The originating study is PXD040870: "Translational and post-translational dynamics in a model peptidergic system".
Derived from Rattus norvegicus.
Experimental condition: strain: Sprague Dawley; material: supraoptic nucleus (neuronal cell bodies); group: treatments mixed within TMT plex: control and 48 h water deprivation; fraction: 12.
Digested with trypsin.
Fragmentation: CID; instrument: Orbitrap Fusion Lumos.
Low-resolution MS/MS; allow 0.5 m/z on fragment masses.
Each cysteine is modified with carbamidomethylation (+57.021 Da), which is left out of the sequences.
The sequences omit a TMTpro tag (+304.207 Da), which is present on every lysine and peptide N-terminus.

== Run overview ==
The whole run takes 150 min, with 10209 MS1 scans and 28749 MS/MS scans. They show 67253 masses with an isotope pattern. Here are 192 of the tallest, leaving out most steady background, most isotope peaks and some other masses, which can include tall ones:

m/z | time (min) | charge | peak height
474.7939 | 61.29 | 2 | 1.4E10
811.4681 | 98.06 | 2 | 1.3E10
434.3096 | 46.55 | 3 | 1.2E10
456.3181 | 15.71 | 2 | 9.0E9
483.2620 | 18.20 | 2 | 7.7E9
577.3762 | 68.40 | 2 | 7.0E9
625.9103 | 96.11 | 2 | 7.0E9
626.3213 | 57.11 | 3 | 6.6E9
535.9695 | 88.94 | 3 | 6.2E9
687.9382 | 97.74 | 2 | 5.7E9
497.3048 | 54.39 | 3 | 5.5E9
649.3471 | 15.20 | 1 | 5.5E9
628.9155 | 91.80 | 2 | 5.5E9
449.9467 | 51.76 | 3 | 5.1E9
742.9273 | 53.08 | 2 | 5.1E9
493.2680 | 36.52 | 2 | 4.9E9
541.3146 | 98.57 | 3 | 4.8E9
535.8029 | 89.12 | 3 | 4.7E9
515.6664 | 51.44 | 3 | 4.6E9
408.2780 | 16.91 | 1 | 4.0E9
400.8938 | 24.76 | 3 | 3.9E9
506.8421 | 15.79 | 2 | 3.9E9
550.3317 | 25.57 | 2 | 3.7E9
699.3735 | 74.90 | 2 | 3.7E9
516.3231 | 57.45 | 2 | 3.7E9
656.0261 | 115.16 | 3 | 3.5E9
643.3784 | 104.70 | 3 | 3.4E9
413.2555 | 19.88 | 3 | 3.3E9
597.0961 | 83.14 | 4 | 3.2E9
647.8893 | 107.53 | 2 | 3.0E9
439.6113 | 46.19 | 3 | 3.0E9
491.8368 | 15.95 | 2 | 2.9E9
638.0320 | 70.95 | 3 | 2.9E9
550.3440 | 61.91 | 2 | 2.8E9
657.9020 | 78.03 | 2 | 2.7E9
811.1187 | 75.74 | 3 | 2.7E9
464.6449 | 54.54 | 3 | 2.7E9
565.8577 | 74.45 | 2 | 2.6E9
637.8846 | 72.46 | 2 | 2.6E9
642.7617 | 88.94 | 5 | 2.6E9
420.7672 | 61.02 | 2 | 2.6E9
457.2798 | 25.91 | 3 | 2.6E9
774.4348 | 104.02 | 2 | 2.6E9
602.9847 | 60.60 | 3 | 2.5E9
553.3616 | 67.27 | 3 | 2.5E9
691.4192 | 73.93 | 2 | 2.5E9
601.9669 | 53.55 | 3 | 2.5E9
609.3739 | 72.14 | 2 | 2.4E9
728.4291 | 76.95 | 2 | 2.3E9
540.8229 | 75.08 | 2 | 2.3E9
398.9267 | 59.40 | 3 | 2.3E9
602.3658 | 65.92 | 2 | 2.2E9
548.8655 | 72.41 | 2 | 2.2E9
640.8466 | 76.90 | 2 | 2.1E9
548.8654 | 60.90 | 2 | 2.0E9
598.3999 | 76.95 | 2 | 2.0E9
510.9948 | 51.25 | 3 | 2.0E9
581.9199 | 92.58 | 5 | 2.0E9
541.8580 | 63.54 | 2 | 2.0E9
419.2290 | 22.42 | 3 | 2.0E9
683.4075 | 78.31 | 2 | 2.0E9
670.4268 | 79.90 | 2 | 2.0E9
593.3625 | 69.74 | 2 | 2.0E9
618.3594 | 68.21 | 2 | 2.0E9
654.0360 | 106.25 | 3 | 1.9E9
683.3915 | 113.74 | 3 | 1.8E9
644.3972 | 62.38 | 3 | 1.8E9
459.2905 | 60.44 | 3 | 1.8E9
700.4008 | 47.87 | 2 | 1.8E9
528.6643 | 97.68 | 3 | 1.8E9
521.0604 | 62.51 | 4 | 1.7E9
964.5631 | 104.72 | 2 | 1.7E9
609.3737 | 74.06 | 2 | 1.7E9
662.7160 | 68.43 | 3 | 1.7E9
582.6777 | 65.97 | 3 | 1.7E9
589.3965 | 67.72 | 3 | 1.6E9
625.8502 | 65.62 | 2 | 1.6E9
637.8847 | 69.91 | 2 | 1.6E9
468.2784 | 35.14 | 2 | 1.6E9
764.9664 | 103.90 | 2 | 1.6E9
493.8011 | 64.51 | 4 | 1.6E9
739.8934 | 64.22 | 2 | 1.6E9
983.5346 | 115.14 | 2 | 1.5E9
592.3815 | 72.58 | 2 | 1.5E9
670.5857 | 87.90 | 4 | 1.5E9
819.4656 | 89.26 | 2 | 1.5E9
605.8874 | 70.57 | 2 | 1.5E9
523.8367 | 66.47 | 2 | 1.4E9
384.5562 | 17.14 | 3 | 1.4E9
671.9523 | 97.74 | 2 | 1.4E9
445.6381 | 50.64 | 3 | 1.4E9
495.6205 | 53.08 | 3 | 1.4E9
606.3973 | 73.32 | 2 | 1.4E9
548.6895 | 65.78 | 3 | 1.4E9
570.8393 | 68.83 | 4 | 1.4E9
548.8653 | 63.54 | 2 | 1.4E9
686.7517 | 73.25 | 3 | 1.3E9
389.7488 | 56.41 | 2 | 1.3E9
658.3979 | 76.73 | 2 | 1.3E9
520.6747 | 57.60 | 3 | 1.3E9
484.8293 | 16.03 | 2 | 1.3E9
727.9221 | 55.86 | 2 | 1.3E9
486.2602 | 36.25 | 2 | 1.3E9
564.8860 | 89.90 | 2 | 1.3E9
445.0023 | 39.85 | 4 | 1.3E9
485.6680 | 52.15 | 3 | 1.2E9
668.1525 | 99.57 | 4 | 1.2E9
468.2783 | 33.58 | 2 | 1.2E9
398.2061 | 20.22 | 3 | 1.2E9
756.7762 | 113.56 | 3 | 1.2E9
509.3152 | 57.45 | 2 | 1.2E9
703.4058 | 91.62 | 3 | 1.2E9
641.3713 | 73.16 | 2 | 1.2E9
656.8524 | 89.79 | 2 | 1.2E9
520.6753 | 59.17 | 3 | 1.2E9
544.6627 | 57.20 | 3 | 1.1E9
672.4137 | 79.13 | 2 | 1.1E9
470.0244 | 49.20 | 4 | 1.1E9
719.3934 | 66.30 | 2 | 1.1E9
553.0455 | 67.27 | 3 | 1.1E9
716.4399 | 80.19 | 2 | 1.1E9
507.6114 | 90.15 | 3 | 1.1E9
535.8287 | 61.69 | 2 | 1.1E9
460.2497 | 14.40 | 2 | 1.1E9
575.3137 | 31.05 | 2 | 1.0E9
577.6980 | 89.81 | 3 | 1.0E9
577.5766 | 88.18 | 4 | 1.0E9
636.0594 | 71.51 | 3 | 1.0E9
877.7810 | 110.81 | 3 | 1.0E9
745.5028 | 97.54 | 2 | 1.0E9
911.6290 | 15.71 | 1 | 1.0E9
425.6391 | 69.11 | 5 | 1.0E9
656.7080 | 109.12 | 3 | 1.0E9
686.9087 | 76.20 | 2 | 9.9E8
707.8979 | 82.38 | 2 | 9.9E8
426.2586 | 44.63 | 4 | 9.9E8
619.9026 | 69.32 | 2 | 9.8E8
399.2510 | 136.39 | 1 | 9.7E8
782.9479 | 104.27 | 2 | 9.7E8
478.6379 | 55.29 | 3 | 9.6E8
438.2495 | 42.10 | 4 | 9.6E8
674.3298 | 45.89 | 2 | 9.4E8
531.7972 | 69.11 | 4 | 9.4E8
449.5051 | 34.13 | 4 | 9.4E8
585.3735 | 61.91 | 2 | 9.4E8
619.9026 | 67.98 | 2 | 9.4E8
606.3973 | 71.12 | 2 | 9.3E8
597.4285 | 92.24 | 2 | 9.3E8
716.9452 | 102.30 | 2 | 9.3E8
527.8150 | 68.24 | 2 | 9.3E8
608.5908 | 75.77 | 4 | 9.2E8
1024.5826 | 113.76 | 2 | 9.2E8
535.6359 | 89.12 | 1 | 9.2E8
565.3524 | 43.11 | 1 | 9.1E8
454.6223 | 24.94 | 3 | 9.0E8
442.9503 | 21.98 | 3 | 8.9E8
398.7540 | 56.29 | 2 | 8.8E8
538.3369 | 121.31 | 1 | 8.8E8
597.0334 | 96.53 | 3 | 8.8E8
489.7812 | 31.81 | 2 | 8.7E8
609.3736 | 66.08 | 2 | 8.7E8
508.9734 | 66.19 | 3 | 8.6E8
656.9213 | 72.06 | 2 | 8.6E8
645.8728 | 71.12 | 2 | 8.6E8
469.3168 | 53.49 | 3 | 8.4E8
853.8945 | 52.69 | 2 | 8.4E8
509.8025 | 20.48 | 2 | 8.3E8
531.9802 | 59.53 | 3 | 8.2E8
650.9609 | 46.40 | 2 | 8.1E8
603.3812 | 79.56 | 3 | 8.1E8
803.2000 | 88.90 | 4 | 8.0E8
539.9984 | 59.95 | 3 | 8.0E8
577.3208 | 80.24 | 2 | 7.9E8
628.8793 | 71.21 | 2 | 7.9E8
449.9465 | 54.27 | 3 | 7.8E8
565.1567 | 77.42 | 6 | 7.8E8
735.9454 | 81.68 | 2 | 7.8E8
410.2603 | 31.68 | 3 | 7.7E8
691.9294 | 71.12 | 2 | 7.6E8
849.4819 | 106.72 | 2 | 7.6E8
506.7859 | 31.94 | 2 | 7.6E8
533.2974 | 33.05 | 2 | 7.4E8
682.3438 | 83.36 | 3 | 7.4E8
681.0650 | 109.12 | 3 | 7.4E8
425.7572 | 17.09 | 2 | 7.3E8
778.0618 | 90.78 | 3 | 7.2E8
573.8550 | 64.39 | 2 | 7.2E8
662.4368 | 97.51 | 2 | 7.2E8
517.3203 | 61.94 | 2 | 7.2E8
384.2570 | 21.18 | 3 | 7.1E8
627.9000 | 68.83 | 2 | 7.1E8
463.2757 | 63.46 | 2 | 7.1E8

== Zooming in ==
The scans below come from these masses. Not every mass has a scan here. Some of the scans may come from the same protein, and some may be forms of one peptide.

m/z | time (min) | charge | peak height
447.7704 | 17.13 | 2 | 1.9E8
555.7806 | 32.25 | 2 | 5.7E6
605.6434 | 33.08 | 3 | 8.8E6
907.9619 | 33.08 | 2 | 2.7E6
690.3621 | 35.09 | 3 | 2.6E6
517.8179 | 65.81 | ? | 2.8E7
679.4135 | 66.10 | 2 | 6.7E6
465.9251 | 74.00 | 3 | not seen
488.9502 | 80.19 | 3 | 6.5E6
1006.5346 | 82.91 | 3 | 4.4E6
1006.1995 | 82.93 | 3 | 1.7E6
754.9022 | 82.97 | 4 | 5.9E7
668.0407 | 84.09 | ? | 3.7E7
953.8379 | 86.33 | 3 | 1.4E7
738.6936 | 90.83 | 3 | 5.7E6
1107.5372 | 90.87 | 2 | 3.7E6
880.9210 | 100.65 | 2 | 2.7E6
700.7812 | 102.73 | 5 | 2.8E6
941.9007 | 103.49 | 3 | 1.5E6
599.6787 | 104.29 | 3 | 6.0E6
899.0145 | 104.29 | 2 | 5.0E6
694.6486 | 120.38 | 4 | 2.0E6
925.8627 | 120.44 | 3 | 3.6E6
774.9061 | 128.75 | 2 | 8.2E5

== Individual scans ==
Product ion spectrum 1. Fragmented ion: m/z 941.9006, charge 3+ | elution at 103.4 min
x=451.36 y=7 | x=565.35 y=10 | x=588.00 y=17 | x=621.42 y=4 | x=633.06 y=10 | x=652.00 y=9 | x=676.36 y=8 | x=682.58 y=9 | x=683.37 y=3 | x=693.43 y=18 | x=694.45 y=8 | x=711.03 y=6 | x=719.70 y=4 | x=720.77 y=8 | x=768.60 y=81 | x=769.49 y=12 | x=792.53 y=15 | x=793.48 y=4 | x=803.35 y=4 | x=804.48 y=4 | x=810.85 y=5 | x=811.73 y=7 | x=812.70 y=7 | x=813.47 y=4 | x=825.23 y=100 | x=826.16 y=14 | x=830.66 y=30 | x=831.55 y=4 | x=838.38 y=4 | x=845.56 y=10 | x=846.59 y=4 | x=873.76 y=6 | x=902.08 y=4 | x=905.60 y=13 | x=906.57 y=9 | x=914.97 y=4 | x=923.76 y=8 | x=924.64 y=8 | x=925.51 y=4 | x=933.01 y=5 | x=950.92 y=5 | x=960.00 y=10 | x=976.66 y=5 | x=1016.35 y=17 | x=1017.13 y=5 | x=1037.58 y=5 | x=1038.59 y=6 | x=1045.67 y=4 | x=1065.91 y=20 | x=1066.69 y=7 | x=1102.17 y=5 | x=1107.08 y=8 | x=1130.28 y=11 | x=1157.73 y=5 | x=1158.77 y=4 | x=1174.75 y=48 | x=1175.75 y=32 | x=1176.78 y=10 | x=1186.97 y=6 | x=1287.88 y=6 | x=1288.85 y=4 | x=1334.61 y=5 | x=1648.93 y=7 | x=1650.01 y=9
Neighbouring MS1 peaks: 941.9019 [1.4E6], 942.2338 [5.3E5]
Fragment annotation:
451.36	y1 +K
565.35	y2 +N
693.43	y3 +Q
792.53	y4 +V
905.60	y5 +L
976.66	y6 +A
1174.75	y8 +PT
588.00	y8^2
1287.88	y9 +I
633.06	b6^2
682.58	b7^2 +V
711.03	b8^2 +G
768.60	b9^2 +D
1648.93	b10 +I
825.23	b10^2
873.76	b11^2 +P
960.00	b13^2 +TA
1016.35	b14^2 +L
1065.91	b15^2 +V
676.36	y3-NH3
1157.73	y8-NH3
694.45	y3+i
793.48	y4+i
906.57	y5+i
1175.75	y8+i
1288.85	y9+i
Sequences that fit:
1) EKVVAEVGDIPTALVQNK via the M+1 peak | firm, 99%
Source protein: Ras-related protein Rab-23 (Rab23, D3ZRM5)

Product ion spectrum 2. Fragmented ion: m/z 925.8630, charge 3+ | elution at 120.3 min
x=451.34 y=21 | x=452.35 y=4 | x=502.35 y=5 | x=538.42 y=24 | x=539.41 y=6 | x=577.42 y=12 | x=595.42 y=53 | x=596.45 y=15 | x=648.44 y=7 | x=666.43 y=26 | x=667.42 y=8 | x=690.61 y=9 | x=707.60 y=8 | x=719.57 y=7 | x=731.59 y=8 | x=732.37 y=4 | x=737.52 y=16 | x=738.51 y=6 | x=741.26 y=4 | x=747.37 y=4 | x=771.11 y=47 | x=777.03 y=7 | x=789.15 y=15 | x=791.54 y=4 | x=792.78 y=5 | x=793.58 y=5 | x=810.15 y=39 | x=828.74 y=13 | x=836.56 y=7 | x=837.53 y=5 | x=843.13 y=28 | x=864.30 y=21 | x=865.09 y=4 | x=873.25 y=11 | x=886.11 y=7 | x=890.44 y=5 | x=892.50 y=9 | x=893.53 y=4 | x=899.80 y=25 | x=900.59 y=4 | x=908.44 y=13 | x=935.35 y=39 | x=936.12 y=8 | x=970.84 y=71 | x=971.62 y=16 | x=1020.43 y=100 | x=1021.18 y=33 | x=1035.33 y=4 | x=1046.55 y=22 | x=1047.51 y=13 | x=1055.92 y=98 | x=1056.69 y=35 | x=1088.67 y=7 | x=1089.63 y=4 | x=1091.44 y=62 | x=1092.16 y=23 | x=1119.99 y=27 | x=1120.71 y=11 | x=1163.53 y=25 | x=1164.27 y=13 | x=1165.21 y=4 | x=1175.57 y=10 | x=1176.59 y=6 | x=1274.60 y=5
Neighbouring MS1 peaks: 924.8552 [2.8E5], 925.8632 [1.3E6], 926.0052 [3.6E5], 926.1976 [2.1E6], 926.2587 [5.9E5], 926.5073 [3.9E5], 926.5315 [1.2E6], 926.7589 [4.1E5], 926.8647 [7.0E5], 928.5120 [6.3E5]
Fragment annotation:
451.34	y1 +K
538.42	y2 +S
595.42	y3 +G
666.43	y4 +A
737.52	y5 +A
836.56	y6 +V
1120.71	y10
791.54	b6
892.50	b7 +T
1088.67	b9 +PV
828.74	b16^2
864.30	b17^2 +A
899.80	b18^2 +A
935.35	b19^2 +A
970.84	b20^2 +A
1020.43	b21^2 +V
1055.92	b22^2 +A
1091.44	b23^2 +A
1119.99	b24^2 +G
1163.53	b25^2 +S
577.42	y3-H2O
648.44	y4-H2O
719.57	y5-H2O
1046.55	b22-H2O^2
452.35	y1+i
539.41	y2+i
596.45	y3+i
667.42	y4+i
738.51	y5+i
837.53	y6+i
893.53	b7+i
1089.63	b9+i
Sequences that fit:
1) AAAMAATPVPAASVAAAAAAVAAGSK | firm, 99%
Source protein: Guanylate cyclase soluble subunit alpha-2 (Gucy1a2, Q9WVI4)

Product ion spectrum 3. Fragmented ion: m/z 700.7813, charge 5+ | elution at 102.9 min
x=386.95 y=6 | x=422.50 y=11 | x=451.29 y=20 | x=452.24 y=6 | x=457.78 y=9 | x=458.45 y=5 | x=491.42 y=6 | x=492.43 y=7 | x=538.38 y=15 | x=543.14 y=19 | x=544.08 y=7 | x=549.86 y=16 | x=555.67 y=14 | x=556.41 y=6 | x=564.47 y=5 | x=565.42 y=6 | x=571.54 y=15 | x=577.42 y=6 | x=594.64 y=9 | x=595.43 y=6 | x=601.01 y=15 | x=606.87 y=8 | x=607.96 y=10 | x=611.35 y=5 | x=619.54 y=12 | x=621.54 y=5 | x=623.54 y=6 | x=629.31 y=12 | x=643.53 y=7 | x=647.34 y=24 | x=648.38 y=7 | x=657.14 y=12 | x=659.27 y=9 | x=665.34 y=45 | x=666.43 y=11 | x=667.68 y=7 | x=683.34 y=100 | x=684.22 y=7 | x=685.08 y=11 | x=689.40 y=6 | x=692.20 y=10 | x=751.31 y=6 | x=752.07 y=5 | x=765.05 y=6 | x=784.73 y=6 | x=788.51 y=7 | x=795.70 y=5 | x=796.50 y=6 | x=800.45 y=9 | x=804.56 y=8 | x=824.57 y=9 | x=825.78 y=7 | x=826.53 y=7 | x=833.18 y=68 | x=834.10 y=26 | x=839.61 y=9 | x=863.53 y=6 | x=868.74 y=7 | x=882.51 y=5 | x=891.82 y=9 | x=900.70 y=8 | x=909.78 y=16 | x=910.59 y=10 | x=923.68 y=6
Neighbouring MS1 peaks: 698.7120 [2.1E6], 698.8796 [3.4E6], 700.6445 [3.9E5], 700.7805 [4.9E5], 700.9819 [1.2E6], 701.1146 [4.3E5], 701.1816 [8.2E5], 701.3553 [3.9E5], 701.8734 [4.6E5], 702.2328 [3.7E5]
Fragment annotation:
451.29	y1 +K
538.38	y2 +S
665.34	y10^2
833.18	y14^2
659.27	b4
839.61	b16^2
452.24	y1+i
Sequences that fit:
1) VLAALAASTGSSSVASSAPPAASSGQTTTQSK | good, 90%
Source protein: E3 ubiquitin-protein ligase UBR4 (Ubr4, Q2TL32)

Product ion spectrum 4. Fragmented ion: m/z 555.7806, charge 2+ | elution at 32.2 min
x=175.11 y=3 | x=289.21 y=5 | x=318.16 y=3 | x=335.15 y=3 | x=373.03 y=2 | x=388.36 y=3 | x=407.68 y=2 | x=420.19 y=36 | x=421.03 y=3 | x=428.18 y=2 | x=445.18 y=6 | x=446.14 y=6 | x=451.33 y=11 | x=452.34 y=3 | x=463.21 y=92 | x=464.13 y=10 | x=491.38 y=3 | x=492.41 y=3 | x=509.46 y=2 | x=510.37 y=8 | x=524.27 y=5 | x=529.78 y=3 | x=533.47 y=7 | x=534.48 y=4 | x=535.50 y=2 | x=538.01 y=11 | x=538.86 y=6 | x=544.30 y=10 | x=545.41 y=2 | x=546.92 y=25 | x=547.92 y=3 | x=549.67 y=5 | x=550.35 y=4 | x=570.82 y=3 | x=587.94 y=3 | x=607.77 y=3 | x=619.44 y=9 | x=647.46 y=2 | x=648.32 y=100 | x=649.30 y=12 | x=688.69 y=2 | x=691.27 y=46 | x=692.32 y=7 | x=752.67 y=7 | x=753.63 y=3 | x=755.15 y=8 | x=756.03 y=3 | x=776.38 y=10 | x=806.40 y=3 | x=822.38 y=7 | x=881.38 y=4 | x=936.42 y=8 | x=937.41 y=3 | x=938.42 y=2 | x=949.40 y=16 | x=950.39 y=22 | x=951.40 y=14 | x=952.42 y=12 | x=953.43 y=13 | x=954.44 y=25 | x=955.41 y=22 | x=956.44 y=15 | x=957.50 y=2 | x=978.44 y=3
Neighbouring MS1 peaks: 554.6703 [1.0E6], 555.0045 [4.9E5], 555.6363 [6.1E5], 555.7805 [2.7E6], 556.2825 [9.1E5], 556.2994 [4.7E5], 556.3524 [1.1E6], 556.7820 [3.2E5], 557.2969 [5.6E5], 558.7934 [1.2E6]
Fragment annotation:
175.11	y1 +R
335.15	y2 +C
464.13	y3 +E
648.32	y5 +SP
463.21	b2 +AS
550.35	b3 +S
647.46	b4 +P
776.38	b5 +E
936.42	b6 +C
318.16	y2-NH3
446.14	y3-H2O
445.18	b2-H2O
546.92	prec-H2O^2
649.30	y5+i
937.41	b6+i
Sequences that fit:
1) ASSPECR | tentative, 60%
Source protein: Pleckstrin homology domain-containing family A member 4 (Plekha4, P60669), if the peptide is right

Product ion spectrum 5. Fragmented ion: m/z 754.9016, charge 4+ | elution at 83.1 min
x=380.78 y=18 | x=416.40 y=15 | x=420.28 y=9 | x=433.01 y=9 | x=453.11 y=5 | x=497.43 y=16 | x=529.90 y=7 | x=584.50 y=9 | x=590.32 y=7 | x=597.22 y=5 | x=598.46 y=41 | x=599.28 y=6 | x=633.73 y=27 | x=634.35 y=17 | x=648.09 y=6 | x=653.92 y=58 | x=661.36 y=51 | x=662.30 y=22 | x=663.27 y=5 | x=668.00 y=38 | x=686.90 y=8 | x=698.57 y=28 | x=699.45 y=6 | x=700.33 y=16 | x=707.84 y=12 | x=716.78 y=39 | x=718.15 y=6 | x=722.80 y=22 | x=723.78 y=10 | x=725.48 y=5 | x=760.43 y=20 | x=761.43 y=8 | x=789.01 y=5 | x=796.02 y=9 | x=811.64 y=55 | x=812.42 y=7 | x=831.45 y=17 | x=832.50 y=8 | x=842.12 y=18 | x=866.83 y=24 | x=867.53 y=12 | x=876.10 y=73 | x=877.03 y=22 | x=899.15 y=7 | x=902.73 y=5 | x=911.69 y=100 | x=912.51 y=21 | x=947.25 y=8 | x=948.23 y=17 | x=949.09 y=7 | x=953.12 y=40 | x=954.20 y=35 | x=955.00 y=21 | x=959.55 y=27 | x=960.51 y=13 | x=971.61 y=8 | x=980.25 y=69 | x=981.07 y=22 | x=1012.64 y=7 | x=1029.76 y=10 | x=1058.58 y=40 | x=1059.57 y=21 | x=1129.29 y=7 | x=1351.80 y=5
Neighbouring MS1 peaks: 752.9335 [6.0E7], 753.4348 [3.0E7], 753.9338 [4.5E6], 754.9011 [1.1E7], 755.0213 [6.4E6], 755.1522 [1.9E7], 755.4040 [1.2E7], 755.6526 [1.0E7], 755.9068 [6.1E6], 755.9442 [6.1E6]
Fragment annotation:
433.01	y4^2
497.43	y5^2 +E
668.00	y8^2 +IVE
725.48	y9^2 +D
811.64	y11^2 +N[Deamidated]G
876.10	y12^2 +E
584.50	y12^3
911.69	y13^2 +A
980.25	y14^2 +H
653.92	y14^3
1029.76	y15^2 +V
686.90	y15^3
1129.29	y17^2 +AQ
420.28	b1 +D
590.32	b3 +LG
661.36	b4 +A
760.43	b5 +V
831.45	b6 +A
416.40	b6^2
959.55	b7 +Q
1058.58	b8 +V
598.46	b9^2 +H
633.73	b10^2 +A
698.57	b11^2 +E
842.12	b14^2 +N[Deamidated]GD
1012.64	b17^2 +IVE
866.83	y21^3 or y12-H2O^2
948.23	b16^2 or b21^3
662.30	b4+i
761.43	b5+i
832.50	b6+i
960.51	b7+i
1059.57	b8+i
Sequences that fit:
1) DLGAVAQVHAEN[Deamidated]GDIVEEEQKR | good, 95%
Source protein: Dihydropyrimidinase-related protein 4 (Dpysl4, Q62951)

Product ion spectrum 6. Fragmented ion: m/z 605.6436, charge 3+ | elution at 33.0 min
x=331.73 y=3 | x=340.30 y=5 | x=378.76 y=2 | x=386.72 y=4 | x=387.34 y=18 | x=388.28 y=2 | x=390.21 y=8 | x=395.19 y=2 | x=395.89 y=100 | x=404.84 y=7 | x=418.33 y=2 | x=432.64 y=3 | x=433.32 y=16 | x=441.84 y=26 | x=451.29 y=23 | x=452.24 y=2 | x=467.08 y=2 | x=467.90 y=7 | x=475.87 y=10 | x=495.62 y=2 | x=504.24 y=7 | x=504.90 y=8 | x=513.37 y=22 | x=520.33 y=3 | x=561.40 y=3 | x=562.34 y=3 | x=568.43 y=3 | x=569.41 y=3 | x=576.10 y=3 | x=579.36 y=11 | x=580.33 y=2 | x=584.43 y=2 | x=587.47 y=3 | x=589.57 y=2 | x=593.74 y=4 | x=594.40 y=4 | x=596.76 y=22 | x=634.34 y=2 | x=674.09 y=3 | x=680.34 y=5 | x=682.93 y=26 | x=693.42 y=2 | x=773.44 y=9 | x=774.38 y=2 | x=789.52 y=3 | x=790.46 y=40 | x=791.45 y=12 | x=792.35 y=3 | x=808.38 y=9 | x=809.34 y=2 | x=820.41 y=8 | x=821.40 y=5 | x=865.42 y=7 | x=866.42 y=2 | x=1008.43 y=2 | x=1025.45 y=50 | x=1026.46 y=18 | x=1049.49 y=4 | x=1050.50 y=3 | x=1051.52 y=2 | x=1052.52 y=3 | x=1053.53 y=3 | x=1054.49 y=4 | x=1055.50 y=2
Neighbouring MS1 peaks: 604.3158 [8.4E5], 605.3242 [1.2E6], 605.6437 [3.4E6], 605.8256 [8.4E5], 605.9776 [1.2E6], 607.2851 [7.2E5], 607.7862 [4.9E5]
Fragment annotation:
451.29	y1 +K
579.36	y2 +Q
693.42	y3 +N
790.46	y4 +P
475.87	y5^2 +C
568.43	y7^2 +QG
520.33	b3 +GAS
680.34	b4 +C
808.38	b5 +Q
865.42	b6 +G
1025.45	b7 +C
513.37	b7^2
561.40	y2-H2O
773.44	y4-NH3
395.89	b5-H2O^2 or y4^2
682.93	b10^2 or y9-H2O^2
452.24	y1+i
580.33	y2+i
774.38	y4-NH3+i
791.45	y4+i
809.34	b5+i
866.42	b6+i
1026.46	b7+i
Sequences that fit:
1) GASCQGCPNQK | firm, 99%
Source protein: Cytosolic Fe-S cluster assembly factor NUBP1 (Nubp1, Q5I0L4)

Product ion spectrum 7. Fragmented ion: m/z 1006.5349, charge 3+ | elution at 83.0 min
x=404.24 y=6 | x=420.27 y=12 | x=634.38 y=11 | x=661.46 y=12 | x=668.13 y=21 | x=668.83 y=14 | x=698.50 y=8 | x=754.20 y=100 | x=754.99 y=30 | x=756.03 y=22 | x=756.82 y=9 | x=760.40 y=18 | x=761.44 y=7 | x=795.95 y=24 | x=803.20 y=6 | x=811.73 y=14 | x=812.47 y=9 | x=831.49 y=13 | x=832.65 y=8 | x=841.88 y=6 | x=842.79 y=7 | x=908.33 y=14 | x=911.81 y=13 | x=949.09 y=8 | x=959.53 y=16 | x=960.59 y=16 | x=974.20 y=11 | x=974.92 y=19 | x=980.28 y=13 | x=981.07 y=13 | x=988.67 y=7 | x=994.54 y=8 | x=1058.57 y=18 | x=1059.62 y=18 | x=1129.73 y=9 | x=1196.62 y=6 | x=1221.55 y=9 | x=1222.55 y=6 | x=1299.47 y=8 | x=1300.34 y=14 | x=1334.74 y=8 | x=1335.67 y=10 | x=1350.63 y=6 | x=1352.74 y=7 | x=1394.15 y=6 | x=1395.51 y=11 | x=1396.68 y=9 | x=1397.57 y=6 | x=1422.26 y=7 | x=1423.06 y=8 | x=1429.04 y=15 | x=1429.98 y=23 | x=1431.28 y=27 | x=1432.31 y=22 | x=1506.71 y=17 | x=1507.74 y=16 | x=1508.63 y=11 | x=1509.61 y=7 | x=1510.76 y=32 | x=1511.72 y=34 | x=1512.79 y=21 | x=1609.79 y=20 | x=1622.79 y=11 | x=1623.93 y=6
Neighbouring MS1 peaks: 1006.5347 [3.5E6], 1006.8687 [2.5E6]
Fragment annotation:
1221.55	y7
1334.74	y8 +I
668.13	y8^2
1506.71	y10 +GD
754.20	y10^2
811.73	y11^2 +N[Deamidated]
911.81	y13^2 +AE
980.28	y14^2 +H
1299.47	y21^2
420.27	b1 +D
661.46	b4 +LGA
760.40	b5 +V
831.49	b6 +A
959.53	b7 +Q
1058.57	b8 +V
698.50	b11^2 +HAE
1510.76	b12 +N[Deamidated]
841.88	b14^2 +GD
1196.62	b20-H2O^2
761.44	b5+i
832.65	b6+i
1222.55	y7+i
1507.74	y10+i
1511.72	b12+i
Sequences that fit:
1) DLGAVAQVHAEN[Deamidated]GDIVEEEQKR via the M+1 peak | fair, 65%
Source protein: Dihydropyrimidinase-related protein 4 (Dpysl4, Q62951), if the peptide is right

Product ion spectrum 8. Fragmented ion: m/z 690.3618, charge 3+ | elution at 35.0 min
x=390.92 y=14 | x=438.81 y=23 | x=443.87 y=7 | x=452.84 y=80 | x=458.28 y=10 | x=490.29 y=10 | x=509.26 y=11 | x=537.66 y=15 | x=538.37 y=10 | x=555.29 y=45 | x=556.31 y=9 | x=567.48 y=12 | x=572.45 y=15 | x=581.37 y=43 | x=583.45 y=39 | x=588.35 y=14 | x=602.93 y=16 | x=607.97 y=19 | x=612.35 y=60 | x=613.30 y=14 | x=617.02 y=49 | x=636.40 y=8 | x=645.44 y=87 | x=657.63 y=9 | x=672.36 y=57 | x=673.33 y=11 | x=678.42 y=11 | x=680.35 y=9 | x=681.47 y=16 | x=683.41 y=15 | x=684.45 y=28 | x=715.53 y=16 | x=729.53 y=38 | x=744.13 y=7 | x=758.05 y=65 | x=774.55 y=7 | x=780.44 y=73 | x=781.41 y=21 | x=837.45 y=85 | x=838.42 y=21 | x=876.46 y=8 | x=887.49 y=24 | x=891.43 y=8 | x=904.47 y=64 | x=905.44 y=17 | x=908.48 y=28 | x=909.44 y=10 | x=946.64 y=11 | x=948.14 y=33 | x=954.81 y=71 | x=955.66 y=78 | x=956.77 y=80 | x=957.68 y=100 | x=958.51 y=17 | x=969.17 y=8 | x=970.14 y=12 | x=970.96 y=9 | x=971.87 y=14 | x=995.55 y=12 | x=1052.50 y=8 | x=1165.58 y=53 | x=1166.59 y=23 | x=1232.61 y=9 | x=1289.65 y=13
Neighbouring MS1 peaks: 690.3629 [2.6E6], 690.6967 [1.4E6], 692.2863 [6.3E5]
Fragment annotation:
458.28	y4
555.29	y5 +P
612.35	y6 +G
683.41	y7 +A
780.44	y8 +P
390.92	y8^2
837.45	y9 +G
908.48	y10 +A
995.55	y11 +S
1052.50	y12 +G
1165.58	y13 +P[Oxidation]
583.45	y13^2
904.47	b6
452.84	b6^2
509.26	b7^2 +P[Oxidation]
581.37	b9^2 +GS
1232.61	b10 +A
617.02	b10^2
1289.65	b11 +G
645.44	b11^2
729.53	b13^2 +PA
758.05	b14^2 +G
948.14	b18^2
588.35	b3-NH3
887.49	b6-NH3
443.87	b6-H2O^2
572.45	b9-H2O^2
607.97	b10-H2O^2
636.40	b11-H2O^2
490.29	a2
876.46	a6
684.45	prec-H2O^3
556.31	y5+i
613.30	y6+i
781.41	y8+i
838.42	y9+i
905.44	b6+i
909.44	y10+i
1166.59	y13+i
Sequences that fit:
1) RGSP[Oxidation]GEP[Oxidation]GSAGPAGPP[Oxidation]GLR | fair, 70%
Source protein: Collagen alpha-2(I) chain (Col1a2, P02466), if the peptide is right

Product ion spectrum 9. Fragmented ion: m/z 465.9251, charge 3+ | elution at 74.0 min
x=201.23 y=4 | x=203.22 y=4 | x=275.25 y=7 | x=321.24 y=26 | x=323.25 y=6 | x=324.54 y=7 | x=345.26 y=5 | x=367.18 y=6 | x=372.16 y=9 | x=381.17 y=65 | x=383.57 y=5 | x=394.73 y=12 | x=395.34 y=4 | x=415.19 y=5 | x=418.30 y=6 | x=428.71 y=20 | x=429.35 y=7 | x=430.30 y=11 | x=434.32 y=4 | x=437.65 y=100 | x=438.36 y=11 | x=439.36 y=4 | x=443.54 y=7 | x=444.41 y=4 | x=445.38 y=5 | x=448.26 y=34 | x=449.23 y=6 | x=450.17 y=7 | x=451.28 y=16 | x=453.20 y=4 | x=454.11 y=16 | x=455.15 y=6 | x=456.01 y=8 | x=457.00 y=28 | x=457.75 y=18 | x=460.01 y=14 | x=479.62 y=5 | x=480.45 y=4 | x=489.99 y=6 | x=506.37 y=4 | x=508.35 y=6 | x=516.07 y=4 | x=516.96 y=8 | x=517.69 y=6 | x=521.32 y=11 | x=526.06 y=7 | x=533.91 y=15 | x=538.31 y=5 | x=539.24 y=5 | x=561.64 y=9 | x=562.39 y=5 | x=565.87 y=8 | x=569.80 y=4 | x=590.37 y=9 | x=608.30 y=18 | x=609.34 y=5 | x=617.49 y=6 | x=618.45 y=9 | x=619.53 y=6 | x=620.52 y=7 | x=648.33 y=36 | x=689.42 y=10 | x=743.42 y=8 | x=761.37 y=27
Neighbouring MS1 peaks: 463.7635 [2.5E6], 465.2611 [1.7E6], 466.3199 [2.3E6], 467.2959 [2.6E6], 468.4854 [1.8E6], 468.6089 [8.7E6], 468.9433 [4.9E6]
Fragment annotation:
434.32	y3 +CVR
521.32	y4 +S
608.30	y5 +S
454.11	y8^2 +EAV
618.45	b3 +ALE
689.42	b4 +A
394.73	b5^2 +V
438.36	b6^2 +S
761.37	y7-NH3
590.37	a3
460.01	prec-H2O^3
609.34	y5+i
Sequences that fit:
1) ALEAVSSCVR | firm, 99%
Source protein: Methionine--tRNA ligase, mitochondrial (Mars2, D4A9V7)

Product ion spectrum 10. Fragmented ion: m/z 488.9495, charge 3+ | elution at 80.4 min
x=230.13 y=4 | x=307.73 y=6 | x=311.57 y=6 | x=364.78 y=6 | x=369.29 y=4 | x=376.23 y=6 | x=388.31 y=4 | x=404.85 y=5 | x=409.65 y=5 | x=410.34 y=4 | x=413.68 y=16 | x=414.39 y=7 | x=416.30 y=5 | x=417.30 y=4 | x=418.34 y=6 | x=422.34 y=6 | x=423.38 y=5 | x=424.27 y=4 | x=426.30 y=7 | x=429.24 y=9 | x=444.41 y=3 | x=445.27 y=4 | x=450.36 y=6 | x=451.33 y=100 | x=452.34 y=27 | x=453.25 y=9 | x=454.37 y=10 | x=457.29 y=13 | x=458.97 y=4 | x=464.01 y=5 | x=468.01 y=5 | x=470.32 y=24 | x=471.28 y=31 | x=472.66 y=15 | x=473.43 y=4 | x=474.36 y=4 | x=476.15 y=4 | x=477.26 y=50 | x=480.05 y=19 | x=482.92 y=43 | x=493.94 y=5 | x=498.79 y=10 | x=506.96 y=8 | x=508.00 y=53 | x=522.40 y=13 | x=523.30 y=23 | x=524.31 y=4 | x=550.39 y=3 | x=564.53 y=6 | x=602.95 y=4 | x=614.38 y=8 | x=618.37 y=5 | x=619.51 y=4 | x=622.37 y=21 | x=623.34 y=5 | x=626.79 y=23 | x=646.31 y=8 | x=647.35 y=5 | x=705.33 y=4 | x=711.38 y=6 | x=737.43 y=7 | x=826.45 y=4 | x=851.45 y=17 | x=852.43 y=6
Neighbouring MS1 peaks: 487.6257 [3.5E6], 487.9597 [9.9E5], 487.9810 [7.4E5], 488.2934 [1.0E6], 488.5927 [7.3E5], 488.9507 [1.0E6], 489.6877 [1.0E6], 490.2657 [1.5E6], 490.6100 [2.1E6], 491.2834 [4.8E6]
Fragment annotation:
451.33	y1 +K
614.38	y2 +Y
422.34	y4^2 +DN
471.28	y5^2 +V
376.23	b1 +A
523.30	b2 +F
622.37	b3 +V
737.43	b4 +D
851.45	b5 +N
508.00	b6^2 +Y
711.38	y3-NH3
498.79	b6-H2O^2
413.68	y4-NH3^2 or y4-H2O^2
482.92	prec-H2O^3
452.34	y1+i
524.31	b2+i
623.34	b3+i
852.43	b5+i
Sequences that fit:
1) AFVDNYK | firm, 99%
Source protein: Active breakpoint cluster region-related protein (Abr, A0A0G2JTR4)

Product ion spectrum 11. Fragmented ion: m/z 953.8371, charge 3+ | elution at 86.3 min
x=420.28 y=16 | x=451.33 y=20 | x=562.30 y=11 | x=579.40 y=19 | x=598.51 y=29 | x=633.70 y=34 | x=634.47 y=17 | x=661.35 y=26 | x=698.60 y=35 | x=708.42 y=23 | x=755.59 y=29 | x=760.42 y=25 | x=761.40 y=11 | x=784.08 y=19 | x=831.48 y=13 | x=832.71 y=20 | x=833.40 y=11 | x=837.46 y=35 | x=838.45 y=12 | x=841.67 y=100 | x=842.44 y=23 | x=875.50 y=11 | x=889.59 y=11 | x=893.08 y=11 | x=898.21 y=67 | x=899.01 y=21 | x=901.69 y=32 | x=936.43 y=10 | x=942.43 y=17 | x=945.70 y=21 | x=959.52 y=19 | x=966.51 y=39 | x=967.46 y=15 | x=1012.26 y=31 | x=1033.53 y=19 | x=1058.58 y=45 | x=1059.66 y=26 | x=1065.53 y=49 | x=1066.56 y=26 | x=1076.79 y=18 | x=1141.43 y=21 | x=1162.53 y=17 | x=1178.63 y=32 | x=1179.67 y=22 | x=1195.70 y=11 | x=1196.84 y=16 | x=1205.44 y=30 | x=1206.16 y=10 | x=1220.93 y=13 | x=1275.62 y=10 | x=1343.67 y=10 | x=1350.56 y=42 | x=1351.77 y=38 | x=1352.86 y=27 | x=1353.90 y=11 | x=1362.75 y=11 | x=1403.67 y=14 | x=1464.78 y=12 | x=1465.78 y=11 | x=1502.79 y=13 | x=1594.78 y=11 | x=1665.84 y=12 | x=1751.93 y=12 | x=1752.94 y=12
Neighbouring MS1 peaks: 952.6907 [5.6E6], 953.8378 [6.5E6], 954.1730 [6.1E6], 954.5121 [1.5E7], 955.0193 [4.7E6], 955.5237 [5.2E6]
Against scan 5, the neutral mass is about 157.09 Da lighter. The peaks in common include that scan's b6, b7, b8, b9^2, b10^2, b11^2, b14^2 and b17^2. Moved by the same mass, divided by the ion's charge: scan 5's y14^2 to 901.69 (y13^2 here).
Fragment annotation:
451.33	y1 +K
579.40	y2 +Q
708.42	y3 +E
837.46	y4 +E
966.51	y5 +E
1065.53	y6 +V
1178.63	y7 +I
1350.56	y9 +GD
1464.78	y10 +N
901.69	y13^2 +HAE
1220.93	y20^2
420.28	b1 +D
661.35	b4 +LGA
760.42	b5 +V
831.48	b6 +A
959.52	b7 +Q
1058.58	b8 +V
1195.70	b9 +H
598.51	b9^2
633.70	b10^2 +A
698.60	b11^2 +E
755.59	b12^2 +N
784.08	b13^2 +G
841.67	b14^2 +D
898.21	b15^2 +I
1012.26	b17^2 +VE
1076.79	b18^2 +E
1141.43	b19^2 +E
1205.44	b20^2 +Q
1275.62	y8-H2O
562.30	a3 or y2-NH3
761.40	b5+i
838.45	y4+i
967.46	y5+i
1059.66	b8+i
1066.56	y6+i
1179.67	y7+i
1465.78	y10+i
Sequences that fit:
1) DLGAVAQVHAENGDIVEEEQK | firm, 99%
Source protein: Dihydropyrimidinase-related protein 4 (Dpysl4, Q62951)

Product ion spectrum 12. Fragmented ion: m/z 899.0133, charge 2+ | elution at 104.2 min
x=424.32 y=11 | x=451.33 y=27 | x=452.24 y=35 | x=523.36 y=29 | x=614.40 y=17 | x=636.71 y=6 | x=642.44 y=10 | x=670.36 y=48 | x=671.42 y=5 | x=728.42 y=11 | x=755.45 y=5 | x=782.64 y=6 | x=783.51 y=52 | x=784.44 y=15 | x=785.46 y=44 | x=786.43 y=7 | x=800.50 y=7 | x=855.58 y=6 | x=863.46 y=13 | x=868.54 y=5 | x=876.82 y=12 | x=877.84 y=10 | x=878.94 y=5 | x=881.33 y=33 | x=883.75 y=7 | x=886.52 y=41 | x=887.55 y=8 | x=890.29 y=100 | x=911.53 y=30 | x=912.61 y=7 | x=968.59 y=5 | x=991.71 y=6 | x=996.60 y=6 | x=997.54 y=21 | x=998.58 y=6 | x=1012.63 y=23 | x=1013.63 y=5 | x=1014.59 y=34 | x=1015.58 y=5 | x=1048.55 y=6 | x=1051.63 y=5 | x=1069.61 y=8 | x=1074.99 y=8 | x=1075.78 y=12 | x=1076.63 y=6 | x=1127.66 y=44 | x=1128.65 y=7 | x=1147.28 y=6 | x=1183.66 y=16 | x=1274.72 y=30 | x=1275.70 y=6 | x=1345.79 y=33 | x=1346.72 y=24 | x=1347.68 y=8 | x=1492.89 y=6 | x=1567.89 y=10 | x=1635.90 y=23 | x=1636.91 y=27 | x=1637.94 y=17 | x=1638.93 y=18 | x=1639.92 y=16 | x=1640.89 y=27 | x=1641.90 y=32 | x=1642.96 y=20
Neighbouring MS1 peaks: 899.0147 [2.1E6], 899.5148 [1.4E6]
Fragment annotation:
451.33	y1 +K
614.40	y2 +Y
728.42	y3 +N
785.46	y4 +G
886.52	y5 +T
1014.59	y6 +Q
1127.66	y7 +L
1274.72	y8 +F
1345.79	y9 +A
452.24	b1 +F
523.36	b2 +A
670.36	b3 +F
783.51	b4 +L
911.53	b5 +Q
1012.63	b6 +T
1069.61	b7 +G
1183.66	b8 +N
1346.72	b9 +Y
868.54	y5-H2O
996.60	y6-H2O
997.54	y6-NH3
1051.63	b7-H2O
424.32	a1
642.44	a3
755.45	a4
890.29	prec-H2O^2
671.42	b3+i
784.44	b4+i
786.43	y4+i
887.55	y5+i
912.61	b5+i
998.58	y6-NH3+i
1013.63	b6+i
1015.58	y6+i
1128.65	y7+i
1275.70	y8+i
1347.68	b9+i
Sequences that fit:
1) FAFLQTGNYK | firm, 99%
Source protein: Leucine-rich PPR motif-containing protein, mitochondrial (Lrpprc, Q5SGE0)

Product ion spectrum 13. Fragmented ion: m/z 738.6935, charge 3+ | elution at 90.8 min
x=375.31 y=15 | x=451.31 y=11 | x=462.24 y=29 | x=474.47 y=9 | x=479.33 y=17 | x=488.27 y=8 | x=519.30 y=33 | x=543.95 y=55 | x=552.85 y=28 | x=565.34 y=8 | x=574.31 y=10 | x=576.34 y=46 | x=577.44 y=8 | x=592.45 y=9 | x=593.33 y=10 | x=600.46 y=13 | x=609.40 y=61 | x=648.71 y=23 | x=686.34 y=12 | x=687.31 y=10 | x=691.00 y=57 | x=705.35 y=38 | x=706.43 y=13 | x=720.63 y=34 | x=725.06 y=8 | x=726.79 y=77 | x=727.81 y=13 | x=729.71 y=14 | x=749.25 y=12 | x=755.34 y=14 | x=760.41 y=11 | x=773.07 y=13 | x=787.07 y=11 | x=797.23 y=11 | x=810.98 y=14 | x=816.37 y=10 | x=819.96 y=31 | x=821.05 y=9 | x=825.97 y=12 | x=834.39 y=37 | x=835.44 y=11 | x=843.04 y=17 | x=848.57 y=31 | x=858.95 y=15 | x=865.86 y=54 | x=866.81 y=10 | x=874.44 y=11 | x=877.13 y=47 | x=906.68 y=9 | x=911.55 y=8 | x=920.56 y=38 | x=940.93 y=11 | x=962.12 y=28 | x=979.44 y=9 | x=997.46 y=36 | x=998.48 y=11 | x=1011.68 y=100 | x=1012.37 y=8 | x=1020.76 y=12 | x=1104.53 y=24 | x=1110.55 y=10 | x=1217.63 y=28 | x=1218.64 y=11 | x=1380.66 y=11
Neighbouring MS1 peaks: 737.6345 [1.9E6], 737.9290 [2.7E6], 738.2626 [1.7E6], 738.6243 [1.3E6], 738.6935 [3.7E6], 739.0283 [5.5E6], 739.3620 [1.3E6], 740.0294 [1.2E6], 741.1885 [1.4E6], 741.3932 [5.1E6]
Fragment annotation:
375.31	y3 +TVR
462.24	y4 +S
519.30	y5 +G
576.34	y6 +G
705.35	y7 +E
834.39	y8 +E
997.46	y9 +Y
1110.55	y10 +L
574.31	b3 +GPD
760.41	b4 +W
874.44	b5 +N
1104.53	b7 +TE
1217.63	b8 +L
609.40	b8^2
1380.66	b9 +Y
691.00	b9^2
755.34	b10^2 +E
819.96	b11^2 +E
848.57	b12^2 +G
877.13	b13^2 +G
920.56	b14^2 +S
1020.76	b16^2 +TV
816.37	y8-H2O
979.44	y9-H2O
600.46	b8-H2O^2
810.98	b11-H2O^2
911.55	b14-H2O^2
962.12	b15-H2O^2
1011.68	b16-H2O^2
577.44	y6+i
706.43	y7+i
835.44	y8+i
998.48	y9+i
1218.64	b8+i
Sequences that fit:
1) GPDWNTELYEEGGSTVR | firm, 99%
Source protein: Phosphorylase b kinase regulatory subunit alpha, skeletal muscle isoform (Phka1, Q64649)

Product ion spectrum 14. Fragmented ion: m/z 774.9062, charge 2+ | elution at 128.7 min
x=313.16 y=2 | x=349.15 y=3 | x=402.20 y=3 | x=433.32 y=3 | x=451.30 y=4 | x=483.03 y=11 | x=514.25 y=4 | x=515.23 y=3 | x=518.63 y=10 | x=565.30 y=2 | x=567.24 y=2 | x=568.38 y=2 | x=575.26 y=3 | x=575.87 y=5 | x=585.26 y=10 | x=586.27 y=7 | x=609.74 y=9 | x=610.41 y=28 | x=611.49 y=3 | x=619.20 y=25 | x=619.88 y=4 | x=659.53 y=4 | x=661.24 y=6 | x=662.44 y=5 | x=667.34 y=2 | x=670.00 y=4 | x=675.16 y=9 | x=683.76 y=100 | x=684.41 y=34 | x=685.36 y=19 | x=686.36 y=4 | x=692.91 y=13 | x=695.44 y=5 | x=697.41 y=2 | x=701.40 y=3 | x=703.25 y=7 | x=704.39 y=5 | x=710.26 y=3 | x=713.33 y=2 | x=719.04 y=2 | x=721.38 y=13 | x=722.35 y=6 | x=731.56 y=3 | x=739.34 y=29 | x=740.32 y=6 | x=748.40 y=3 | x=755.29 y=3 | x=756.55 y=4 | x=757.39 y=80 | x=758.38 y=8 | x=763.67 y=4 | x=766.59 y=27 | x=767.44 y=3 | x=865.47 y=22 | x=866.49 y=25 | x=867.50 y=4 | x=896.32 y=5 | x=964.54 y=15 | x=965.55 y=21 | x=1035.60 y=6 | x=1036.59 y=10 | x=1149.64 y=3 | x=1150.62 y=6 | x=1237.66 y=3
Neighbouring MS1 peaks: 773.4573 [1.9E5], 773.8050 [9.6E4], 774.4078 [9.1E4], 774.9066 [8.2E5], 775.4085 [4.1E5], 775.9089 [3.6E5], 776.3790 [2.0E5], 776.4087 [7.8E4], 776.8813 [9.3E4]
Fragment annotation:
313.16	y2 +FF
514.25	y4 +NS
585.26	y5 +A
684.41	y6 +V
695.44	b3 +FQD
865.47	b5 +AV
964.54	b6 +V
1035.60	b7 +A
1149.64	b8 +N
567.24	y5-H2O
748.40	b4-H2O
685.36	y6+i
Sequences that fit:
1) FQDAVVANSFF | firm, 99%
Source protein: E3 ubiquitin-protein ligase UBR4 (Ubr4, Q2TL32)

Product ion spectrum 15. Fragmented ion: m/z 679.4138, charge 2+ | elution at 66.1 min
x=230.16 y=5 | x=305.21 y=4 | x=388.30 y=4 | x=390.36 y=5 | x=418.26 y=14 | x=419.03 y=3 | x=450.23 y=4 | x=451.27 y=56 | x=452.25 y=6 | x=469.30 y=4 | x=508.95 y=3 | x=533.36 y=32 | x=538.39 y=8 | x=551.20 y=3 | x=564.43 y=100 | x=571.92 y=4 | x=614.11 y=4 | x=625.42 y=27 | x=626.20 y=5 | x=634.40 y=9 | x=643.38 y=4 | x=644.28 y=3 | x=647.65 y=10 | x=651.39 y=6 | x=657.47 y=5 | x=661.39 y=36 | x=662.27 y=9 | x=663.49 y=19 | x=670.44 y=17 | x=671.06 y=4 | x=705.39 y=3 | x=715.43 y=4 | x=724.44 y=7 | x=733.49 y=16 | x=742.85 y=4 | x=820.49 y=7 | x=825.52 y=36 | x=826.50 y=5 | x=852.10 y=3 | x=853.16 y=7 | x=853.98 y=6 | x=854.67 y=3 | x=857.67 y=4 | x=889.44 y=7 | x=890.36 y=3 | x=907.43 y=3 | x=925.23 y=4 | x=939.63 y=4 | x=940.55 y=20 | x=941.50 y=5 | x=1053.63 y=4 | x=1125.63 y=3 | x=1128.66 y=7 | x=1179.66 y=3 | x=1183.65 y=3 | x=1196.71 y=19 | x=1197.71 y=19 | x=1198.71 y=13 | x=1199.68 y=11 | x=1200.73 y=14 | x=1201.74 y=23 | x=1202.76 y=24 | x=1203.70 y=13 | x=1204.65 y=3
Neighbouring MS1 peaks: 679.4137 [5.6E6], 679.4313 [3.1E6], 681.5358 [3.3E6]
Fragment annotation:
451.27	y1 +K
538.39	y2 +S
625.42	y3 +S
724.44	y4 +V
825.52	y5 +T
940.55	y6 +D
418.26	b1 +L
533.36	b2 +D
634.40	b3 +T
733.49	b4 +V
820.49	b5 +S
907.43	b6 +S
715.43	b4-H2O
889.44	b6-H2O
390.36	a1
670.44	prec-H2O^2
452.25	y1+i
826.50	y5+i
890.36	b6-H2O+i
941.50	y6+i
Sequences that fit:
1) LDTVSSK | firm, 99%
Source protein: DNA repair protein RAD50 (Rad50, Q9JIL8)

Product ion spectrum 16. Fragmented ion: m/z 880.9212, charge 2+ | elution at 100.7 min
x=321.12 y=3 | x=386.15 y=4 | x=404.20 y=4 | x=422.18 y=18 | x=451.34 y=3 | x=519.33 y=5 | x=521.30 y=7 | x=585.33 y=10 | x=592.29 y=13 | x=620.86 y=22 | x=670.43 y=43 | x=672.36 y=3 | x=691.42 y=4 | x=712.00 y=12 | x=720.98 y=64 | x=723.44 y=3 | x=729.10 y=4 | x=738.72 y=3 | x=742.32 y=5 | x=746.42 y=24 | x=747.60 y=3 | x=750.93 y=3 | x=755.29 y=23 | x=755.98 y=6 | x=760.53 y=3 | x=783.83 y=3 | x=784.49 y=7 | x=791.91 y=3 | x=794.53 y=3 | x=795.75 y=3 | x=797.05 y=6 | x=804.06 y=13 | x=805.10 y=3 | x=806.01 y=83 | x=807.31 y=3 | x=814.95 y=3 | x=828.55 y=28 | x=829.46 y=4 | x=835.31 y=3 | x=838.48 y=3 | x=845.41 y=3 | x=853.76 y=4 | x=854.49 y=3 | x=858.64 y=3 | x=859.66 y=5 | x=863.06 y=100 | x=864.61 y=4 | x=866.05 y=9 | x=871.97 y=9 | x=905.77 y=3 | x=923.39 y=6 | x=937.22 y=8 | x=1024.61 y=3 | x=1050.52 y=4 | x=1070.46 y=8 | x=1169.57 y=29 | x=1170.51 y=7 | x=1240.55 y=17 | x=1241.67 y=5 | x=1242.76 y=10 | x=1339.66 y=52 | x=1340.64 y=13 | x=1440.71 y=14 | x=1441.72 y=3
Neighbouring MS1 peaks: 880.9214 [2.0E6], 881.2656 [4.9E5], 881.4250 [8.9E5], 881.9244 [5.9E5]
Fragment annotation:
321.12	y3 +STN
422.18	y4 +T
521.30	y5 +V
592.29	y6 +A
691.42	y7 +V
838.48	y8 +F
923.39	b5
1070.46	b6 +F
1169.57	b7 +V
1240.55	b8 +A
1339.66	b9 +V
1440.71	b10 +T
404.20	y4-H2O
871.97	prec-H2O^2
1170.51	b7+i
1241.67	b8+i
1340.64	b9+i
1441.72	b10+i
Sequences that fit:
1) MDENEFVAVTSTN | firm, 99%
Source protein: Dihydropyrimidinase-related protein 4 (Dpysl4, Q62951)

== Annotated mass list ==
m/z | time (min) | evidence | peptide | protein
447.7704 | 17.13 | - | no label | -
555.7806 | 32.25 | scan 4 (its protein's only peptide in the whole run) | ASSPECR (uncertain) | Plekha4, if the peptide is right (rests on one peptide)
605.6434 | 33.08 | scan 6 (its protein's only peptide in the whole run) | GASCQGCPNQK | Nubp1 (rests on one peptide)
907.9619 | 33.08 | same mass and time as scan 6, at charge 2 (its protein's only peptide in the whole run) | GASCQGCPNQK | Nubp1 (rests on one peptide)
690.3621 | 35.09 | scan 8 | RGSP[Oxidation]GEP[Oxidation]GSAGPAGPP[Oxidation]GLR (uncertain) | Col1a2, if the peptide is right
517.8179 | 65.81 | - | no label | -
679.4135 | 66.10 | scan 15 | LDTVSSK | Rad50
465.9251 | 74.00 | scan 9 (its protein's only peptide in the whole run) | ALEAVSSCVR | Mars2 (rests on one peptide)
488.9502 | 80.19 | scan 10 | AFVDNYK | Abr
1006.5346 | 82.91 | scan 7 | DLGAVAQVHAEN[Deamidated]GDIVEEEQKR via the M+1 peak (uncertain) | Dpysl4, if the peptide is right
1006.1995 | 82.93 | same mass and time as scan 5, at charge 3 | DLGAVAQVHAEN[Deamidated]GDIVEEEQKR | Dpysl4
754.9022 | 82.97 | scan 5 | DLGAVAQVHAEN[Deamidated]GDIVEEEQKR | Dpysl4
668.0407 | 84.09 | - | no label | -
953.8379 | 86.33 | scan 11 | DLGAVAQVHAENGDIVEEEQK | Dpysl4
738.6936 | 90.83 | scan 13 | GPDWNTELYEEGGSTVR | Phka1
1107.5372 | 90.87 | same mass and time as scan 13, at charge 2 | GPDWNTELYEEGGSTVR | Phka1
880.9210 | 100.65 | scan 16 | MDENEFVAVTSTN | Dpysl4
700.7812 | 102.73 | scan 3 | VLAALAASTGSSSVASSAPPAASSGQTTTQSK | Ubr4
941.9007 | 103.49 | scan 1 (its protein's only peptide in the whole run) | EKVVAEVGDIPTALVQNK via the M+1 peak | Rab23 (rests on one peptide)
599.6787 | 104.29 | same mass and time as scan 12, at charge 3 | FAFLQTGNYK | Lrpprc
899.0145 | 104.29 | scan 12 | FAFLQTGNYK | Lrpprc
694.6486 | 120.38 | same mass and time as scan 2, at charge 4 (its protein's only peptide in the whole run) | AAAMAATPVPAASVAAAAAAVAAGSK | Gucy1a2 (rests on one peptide)
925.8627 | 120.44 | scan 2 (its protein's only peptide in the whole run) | AAAMAATPVPAASVAAAAAAVAAGSK | Gucy1a2 (rests on one peptide)
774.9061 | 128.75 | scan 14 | FQDAVVANSFF | Ubr4

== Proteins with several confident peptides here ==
- Scans 3 and 14: 2 peptides of E3 ubiquitin-protein ligase UBR4 (Ubr4, Q2TL32). These scans cover residues 273-283 and 3344-3375 of its 5194 residues.
- Scans 5, 11 and 16: 3 peptides of Dihydropyrimidinase-related protein 4 (Dpysl4, Q62951). These scans cover residues 182-203 and 367-379 of its 564 residues. Scan 7 may belong here too.